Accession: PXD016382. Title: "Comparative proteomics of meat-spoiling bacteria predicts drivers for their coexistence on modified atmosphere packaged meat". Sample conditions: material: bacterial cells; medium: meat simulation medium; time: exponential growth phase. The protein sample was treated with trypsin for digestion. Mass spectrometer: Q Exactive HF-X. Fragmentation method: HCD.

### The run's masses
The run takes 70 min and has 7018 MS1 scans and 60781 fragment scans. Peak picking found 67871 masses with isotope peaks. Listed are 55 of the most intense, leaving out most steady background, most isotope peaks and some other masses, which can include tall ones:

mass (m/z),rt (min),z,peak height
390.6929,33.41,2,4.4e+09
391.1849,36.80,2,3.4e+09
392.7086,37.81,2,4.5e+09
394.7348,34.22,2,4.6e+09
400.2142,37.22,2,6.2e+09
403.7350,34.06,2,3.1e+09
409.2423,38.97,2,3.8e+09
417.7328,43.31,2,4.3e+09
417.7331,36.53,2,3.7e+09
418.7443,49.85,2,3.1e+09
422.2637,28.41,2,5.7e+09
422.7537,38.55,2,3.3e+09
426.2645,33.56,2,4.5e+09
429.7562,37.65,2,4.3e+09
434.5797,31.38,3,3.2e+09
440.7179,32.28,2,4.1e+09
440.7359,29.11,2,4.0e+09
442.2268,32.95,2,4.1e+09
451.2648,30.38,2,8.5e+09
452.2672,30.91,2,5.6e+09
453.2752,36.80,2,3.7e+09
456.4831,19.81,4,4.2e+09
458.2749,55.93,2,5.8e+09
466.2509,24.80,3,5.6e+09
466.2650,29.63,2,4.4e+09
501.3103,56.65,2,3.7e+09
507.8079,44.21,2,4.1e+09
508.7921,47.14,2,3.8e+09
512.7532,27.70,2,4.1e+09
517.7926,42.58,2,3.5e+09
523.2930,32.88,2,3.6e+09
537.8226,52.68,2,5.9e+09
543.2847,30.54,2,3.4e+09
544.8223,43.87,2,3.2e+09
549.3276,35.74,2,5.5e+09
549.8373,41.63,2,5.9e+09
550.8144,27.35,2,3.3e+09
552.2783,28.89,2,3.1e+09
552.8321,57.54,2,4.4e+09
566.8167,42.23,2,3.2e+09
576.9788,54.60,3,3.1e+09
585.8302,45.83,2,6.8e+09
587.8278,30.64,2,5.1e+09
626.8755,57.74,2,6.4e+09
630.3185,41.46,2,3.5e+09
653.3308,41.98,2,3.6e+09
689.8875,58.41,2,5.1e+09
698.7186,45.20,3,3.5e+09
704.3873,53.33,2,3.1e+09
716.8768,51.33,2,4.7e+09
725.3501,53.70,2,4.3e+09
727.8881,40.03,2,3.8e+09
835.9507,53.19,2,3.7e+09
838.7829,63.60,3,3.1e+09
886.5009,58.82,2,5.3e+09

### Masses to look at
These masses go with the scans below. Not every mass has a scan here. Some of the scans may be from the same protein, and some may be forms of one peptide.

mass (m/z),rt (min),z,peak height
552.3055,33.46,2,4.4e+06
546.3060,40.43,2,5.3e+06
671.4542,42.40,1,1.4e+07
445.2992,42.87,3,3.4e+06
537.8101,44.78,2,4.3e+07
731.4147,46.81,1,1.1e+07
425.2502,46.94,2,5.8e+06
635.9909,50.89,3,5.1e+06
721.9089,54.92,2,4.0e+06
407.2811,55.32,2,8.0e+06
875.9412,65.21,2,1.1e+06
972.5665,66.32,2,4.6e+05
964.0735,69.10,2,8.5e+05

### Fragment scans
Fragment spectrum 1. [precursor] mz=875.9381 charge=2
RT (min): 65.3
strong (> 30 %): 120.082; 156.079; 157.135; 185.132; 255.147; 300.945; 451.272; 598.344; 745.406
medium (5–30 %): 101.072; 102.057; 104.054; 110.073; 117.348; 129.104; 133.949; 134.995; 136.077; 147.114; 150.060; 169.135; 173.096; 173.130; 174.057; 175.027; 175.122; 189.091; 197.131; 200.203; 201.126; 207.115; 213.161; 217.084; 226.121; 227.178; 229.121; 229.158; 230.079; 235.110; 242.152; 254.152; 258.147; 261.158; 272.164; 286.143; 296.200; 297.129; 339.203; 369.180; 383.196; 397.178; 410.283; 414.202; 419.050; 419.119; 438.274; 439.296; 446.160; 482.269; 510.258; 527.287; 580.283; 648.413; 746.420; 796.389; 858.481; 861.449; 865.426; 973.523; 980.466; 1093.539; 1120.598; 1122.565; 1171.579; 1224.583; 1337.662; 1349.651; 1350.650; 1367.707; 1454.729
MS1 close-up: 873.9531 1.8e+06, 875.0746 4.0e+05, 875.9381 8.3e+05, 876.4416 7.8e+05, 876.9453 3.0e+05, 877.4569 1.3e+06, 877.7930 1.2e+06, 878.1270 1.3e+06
Top candidate: N[Deamidated]GLQLMIDREPVSFM (95%)
Peak assignments: 101.072: imm(Q), 102.057: imm(E), 104.054: imm(M), 120.082: imm(F), 150.060: y1, 258.147: a3, 286.143: b3, 297.129: y2, 397.178: b4-NH3, 414.202: b4, 510.258: b5-NH3, 527.287: b5, 580.283: y5, 865.426: y7, 980.466: y8, 1093.539: y9, 1171.579: b10, 1224.583: y10, 1337.662: y11, 1367.707: b12, 1454.729: b13

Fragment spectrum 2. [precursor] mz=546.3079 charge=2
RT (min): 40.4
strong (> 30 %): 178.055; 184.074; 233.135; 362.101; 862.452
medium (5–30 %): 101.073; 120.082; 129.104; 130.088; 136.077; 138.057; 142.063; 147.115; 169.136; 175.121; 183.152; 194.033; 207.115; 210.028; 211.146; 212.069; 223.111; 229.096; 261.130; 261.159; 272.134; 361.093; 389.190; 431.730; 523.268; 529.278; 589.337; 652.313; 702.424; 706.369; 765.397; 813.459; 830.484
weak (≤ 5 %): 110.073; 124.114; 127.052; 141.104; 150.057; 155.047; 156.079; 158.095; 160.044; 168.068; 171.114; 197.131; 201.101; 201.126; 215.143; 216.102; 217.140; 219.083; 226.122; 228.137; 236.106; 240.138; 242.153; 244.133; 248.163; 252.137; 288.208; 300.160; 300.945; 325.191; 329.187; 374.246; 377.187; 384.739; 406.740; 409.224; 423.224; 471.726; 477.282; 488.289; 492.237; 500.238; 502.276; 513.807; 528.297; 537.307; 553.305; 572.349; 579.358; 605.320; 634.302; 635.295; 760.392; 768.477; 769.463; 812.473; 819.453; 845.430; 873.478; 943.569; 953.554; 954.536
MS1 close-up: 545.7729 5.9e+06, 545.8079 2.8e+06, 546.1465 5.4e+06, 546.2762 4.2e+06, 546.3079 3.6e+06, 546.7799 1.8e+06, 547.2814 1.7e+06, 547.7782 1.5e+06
Top candidate: M[Oxidation]IQLTNLNK with an M+1 precursor (99%)
Peak assignments: 101.073: imm(Q), 129.104: y1-H2O, 130.088: y1-NH3, 147.115: y1, 197.131: b2-CH4SO, 233.135: a2, 244.133: y2-NH3, 261.130: b2, 261.159: y2, 325.191: b3-CH4SO, 374.246: y3, 389.190: b3, 406.740: y7-H2O^2, 488.289: y4, 502.276: b4, 513.807: parent-CH4SO^2, 589.337: y5, 702.424: y6, 812.473: y7-H2O, 813.459: y7-NH3, 830.484: y7, 943.569: y8

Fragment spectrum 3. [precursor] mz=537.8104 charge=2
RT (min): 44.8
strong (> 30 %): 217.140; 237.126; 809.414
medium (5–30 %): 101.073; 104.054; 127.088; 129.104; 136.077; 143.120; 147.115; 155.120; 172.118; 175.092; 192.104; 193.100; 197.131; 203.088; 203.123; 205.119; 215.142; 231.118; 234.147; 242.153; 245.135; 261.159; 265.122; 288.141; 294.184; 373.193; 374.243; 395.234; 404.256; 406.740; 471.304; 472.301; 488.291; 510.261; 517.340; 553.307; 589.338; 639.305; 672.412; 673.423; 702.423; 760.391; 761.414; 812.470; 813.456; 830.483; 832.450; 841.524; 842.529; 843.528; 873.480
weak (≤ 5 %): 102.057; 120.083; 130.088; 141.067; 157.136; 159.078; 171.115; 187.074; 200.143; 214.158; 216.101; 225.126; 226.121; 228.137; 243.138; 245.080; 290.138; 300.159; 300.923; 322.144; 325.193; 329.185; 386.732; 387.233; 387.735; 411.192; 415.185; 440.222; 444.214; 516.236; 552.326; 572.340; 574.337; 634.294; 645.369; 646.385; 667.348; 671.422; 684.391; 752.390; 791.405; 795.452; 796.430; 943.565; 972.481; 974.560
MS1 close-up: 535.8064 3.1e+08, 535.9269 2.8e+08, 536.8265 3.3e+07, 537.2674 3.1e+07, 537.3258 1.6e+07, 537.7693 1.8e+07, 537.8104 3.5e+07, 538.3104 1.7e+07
Top candidate: MIQLTNLNK (99%)
Peak assignments: 101.073: imm(Q), 104.054: imm(M), 129.104: y1-H2O, 130.088: y1-NH3, 147.115: y1, 217.140: a2, 245.135: b2, 261.159: y2, 329.185: internal-LTN, 373.193: b3, 374.243: y3, 406.740: y7-H2O^2, 488.291: y4, 589.338: y5, 702.423: y6, 812.470: y7-H2O, 813.456: y7-NH3, 830.483: y7, 943.565: y8
Looks chimeric with: TYGLEDTFK, 2+, precursor 537.27. Ions: 265.122: b2, 294.184: y2, 322.144: b3, 395.234: y3, 510.261: y4, 639.305: y5, 752.390: y6, 809.414: y7, 972.481: y8

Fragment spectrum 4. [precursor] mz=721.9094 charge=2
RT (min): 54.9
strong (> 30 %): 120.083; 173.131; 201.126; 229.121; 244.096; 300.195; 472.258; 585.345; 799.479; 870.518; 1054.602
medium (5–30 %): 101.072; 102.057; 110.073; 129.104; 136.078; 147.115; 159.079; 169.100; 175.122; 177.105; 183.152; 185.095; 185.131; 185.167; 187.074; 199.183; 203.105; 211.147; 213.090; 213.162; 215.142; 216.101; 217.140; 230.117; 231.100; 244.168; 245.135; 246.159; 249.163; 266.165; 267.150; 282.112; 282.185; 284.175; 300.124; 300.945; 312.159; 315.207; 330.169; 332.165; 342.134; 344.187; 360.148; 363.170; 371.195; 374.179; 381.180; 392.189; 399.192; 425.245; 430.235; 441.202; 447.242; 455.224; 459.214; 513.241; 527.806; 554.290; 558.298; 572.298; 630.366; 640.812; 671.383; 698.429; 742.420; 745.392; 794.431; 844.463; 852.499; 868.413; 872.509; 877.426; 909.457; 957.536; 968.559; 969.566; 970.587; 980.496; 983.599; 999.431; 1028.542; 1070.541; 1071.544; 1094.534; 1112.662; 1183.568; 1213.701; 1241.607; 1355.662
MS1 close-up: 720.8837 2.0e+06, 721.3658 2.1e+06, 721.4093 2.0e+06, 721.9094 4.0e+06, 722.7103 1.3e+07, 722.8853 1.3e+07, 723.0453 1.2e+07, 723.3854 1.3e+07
Top candidate: VETELATLLPEAR with an M+1 precursor (99%)
Peak assignments: 102.057: imm(E), 175.122: y1, 201.126: a2, 229.121: b2, 246.159: y2, 312.159: b3-H2O, 330.169: b3, 342.134: internal-ETE-H2O, 344.187: internal-TEL, 360.148: internal-ETE, 441.202: b4-H2O, 459.214: b4, 472.258: y4, 554.290: b5-H2O, 572.298: b5, 585.345: y5, 698.429: y6, 799.479: y7, 852.499: y8-H2O, 870.518: y8, 983.599: y9, 1213.701: y11

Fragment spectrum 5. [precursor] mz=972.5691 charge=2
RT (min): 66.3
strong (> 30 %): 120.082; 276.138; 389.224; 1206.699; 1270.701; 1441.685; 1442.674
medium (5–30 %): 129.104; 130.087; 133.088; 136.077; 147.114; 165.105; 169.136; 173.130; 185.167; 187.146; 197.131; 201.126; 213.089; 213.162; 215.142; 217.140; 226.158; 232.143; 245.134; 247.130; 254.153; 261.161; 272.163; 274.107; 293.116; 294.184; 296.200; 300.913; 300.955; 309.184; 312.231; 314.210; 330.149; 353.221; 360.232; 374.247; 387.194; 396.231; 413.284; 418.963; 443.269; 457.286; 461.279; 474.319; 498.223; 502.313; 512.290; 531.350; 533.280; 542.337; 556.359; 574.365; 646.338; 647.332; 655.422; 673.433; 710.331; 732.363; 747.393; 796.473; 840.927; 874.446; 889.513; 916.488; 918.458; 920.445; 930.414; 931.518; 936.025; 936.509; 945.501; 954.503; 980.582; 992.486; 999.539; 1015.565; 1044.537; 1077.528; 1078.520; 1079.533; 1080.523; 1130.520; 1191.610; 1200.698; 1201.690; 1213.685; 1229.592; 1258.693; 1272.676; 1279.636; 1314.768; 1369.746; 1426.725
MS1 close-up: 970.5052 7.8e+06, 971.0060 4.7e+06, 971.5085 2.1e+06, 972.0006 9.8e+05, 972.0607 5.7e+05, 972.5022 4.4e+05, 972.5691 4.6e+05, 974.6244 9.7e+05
Top candidate: TVLFLVPEIALTPQM[Oxidation]VR with an M+1 precursor (98%)
Peak assignments: 120.082: imm(F), 173.130: a2, 201.126: b2, 296.200: b3-H2O, 314.210: b3, 360.232: internal-VLF, 374.247: internal-LFL, 443.269: b4-H2O, 457.286: internal-FLVP, 461.279: b4, 556.359: b5-H2O, 574.365: b5, 646.338: y5, 655.422: b6-H2O, 673.433: b6, 747.393: y6, 796.473: y7-CH4SO, 931.518: y8, 1206.699: y11-CH4SO, 1270.701: y11, 1369.746: y12

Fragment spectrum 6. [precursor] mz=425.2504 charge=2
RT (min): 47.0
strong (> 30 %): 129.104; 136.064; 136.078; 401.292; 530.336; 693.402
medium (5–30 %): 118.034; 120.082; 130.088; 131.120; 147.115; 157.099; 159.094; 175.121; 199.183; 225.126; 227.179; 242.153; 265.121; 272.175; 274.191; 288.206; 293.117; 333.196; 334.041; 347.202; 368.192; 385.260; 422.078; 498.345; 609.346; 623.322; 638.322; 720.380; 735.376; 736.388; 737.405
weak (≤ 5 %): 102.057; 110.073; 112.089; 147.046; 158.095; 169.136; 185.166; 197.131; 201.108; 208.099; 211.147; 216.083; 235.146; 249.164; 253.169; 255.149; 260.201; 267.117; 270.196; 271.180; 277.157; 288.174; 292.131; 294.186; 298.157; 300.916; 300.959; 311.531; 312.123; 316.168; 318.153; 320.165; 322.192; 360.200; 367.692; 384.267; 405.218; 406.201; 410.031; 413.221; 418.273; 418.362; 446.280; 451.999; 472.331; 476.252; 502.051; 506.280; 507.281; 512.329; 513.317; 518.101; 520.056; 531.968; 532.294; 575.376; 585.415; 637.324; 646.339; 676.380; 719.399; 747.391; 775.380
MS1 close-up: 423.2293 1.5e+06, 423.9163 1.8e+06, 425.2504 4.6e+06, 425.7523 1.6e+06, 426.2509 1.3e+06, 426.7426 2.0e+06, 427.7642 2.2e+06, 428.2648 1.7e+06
Top candidate: GVYELLR (98%)
Peak assignments: 102.057: imm(E), 112.089: imm(R-NH3), 129.104: a2, 136.078: imm(Y), 157.099: b2, 158.095: y1-NH3, 175.121: y1, 199.183: internal-LL-CO, 227.179: internal-LL, 265.121: internal-YE-CO, 270.196: y2-H2O, 271.180: y2-NH3, 288.206: y2, 293.117: internal-YE, 320.165: b3, 347.202: y5^2, 384.267: y3-NH3, 401.292: y3, 406.201: internal-YEL, 512.329: y4-H2O, 530.336: y4, 676.380: y5-NH3, 693.402: y5

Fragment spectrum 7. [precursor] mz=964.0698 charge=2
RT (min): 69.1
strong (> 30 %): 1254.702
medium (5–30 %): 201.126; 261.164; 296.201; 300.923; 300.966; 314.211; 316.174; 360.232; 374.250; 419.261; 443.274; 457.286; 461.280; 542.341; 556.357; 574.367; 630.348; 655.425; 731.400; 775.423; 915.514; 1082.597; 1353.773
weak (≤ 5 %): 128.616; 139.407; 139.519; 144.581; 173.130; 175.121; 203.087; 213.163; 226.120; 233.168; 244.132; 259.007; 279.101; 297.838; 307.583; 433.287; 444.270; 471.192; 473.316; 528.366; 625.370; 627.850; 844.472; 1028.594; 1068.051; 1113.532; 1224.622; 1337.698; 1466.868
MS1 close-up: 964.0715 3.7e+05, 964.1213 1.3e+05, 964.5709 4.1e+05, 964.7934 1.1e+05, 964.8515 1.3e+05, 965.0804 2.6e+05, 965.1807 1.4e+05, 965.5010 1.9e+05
Top candidate: TVLFLVPEIALTPQMVR (99%)
Peak assignments: 173.130: a2, 175.121: y1, 201.126: b2, 213.163: internal-VL, 226.120: internal-PQ, 233.168: internal-LF-CO, 261.164: internal-LF, 296.201: b3-H2O, 314.211: b3, 360.232: internal-VLF, 374.250: internal-LFL, 433.287: a4, 443.274: b4-H2O, 457.286: internal-FLVP, 461.280: b4, 473.316: internal-VLFL, 556.357: b5-H2O, 574.367: b5, 627.850: y11^2, 630.348: y5, 655.425: b6-H2O, 731.400: y6, 844.472: y7, 915.514: y8, 1028.594: y9, 1254.702: y11, 1353.773: y12, 1466.868: y13

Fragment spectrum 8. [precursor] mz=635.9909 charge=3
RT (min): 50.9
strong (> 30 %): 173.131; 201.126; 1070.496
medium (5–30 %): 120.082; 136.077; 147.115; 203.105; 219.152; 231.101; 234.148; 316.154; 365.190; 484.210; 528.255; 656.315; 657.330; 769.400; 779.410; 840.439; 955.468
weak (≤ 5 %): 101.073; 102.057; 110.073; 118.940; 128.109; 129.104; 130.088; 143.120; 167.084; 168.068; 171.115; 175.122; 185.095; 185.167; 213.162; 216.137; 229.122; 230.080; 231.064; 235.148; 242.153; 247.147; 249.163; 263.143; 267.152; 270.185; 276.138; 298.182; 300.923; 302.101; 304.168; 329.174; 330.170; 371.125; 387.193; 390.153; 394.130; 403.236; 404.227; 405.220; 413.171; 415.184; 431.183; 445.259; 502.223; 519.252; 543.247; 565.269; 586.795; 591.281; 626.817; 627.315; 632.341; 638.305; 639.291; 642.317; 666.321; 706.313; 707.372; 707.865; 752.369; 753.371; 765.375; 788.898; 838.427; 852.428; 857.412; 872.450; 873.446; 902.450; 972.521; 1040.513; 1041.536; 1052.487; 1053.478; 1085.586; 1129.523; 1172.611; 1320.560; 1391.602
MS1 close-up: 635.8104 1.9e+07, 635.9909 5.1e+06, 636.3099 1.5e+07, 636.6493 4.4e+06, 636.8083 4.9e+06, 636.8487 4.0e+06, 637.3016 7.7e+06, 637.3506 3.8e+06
Top candidate: TEVYLQAAQHVFDQEK (99%)
Peak assignments: 101.073: imm(Q), 102.057: imm(E), 110.073: imm(H), 120.082: imm(F), 129.104: y1-H2O, 130.088: y1-NH3, 136.077: imm(Y), 147.115: y1, 203.105: a2, 231.101: b2, 330.170: b3, 387.193: y3-NH3, 404.227: y3, 502.223: y4-NH3, 519.252: y4, 586.795: y10^2, 642.317: y11-NH3^2, 666.321: y5, 707.372: y12^2, 765.375: y6, 788.898: y13^2, 838.427: y14^2, 902.450: y7
Looks chimeric with: SLDDALQYMSK, 2+, precursor 635.81. Ions: 201.126: b2, 234.148: y2, 316.154: b3, 365.190: y3, 431.183: b4, 528.255: y4, 656.315: y5, 769.400: y6, 840.439: y7, 955.468: y8, 1070.496: y9

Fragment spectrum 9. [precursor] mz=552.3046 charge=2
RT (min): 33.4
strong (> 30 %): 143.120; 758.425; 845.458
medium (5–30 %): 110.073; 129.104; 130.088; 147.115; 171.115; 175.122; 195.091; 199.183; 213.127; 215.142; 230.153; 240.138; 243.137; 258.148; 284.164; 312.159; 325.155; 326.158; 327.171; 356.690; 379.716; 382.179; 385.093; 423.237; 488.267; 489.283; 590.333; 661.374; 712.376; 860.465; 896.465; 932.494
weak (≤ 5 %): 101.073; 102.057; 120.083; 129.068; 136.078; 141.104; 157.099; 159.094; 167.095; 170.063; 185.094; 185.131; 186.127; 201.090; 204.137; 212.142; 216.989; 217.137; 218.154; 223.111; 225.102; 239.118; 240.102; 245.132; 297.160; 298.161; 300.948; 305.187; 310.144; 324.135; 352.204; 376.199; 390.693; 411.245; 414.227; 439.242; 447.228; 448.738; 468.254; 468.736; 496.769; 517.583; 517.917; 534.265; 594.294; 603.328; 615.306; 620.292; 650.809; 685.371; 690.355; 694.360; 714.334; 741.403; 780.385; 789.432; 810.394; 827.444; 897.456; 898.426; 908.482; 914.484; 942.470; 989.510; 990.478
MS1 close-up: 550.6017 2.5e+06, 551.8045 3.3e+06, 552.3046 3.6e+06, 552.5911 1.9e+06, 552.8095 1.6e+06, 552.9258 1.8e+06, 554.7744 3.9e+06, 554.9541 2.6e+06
Top candidate: IEASVNVTNR with an M+1 precursor (75%)
Peak assignments: 102.057: imm(E), 175.122: y1, 215.142: a2, 243.137: b2, 489.283: y4, 603.328: y5, 685.371: y6-NH3, 789.432: y7, 860.465: y8, 989.510: y9

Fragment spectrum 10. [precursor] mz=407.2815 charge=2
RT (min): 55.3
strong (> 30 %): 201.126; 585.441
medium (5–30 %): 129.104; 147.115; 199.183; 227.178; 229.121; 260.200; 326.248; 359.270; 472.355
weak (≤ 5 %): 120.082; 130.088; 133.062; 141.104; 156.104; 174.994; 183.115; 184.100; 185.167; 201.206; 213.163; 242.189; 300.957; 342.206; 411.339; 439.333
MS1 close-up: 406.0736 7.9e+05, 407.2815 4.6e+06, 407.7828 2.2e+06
Top candidate: unidentified

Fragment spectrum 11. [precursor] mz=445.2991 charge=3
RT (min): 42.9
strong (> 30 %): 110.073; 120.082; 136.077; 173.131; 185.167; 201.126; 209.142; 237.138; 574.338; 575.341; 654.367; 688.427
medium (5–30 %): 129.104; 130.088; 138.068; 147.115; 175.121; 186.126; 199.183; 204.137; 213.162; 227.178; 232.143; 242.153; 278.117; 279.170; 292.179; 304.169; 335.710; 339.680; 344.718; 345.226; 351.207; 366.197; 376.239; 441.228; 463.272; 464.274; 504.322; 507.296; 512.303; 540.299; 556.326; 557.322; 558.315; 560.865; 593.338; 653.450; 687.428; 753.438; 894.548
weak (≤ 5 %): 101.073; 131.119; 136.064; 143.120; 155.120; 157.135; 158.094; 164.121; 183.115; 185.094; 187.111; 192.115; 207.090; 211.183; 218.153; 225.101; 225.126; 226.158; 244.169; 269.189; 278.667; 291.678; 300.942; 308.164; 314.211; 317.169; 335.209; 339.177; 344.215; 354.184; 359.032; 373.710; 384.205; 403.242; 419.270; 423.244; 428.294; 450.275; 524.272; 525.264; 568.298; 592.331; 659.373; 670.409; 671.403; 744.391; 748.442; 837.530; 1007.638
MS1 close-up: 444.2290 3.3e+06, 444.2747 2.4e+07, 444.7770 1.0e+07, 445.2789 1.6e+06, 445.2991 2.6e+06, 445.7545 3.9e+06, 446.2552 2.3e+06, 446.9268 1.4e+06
Top candidate: VIILGPSPKPIAK with an M+1 precursor (99%)
Peak assignments: 129.104: y1-H2O, 130.088: y1-NH3, 147.115: y1, 185.167: a2, 201.126: y2-NH3, 213.162: b2, 218.153: y2, 314.211: y3-NH3, 419.270: y8^2, 428.294: y4, 504.322: y10^2, 560.865: y11^2, 837.530: y8, 894.548: y9, 1007.638: y10

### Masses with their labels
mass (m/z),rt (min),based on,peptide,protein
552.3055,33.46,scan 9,IEASVNVTNR with an M+1 precursor (uncertain),"priA, if the peptide is right"
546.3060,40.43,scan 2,M[Oxidation]IQLTNLNK with an M+1 precursor,ABC transporter ATP-binding protein (A0ABS7V2U9)
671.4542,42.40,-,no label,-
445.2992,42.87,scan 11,VIILGPSPKPIAK with an M+1 precursor,priA
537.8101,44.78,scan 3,MIQLTNLNK,ABC transporter ATP-binding protein (A0ABS7V2U9)
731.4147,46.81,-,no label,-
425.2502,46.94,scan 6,GVYELLR,priA
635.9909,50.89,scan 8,TEVYLQAAQHVFDQEK,priA
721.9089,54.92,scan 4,VETELATLLPEAR with an M+1 precursor,priA
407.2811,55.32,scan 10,no label,-
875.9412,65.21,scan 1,N[Deamidated]GLQLMIDREPVSFM,priA
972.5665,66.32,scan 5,TVLFLVPEIALTPQM[Oxidation]VR with an M+1 precursor,priA
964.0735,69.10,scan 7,TVLFLVPEIALTPQMVR,priA

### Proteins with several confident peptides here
- Scans 1, 4, 5, 6, 7, 8 and 11: 6 peptides of Replication restart protein PriA (priA, A0AB35FZ05). These scans cover residues 304-336, 443-449, 570-582, 744-756 and 791-805 of its 805 residues. Scan 9 may belong here too.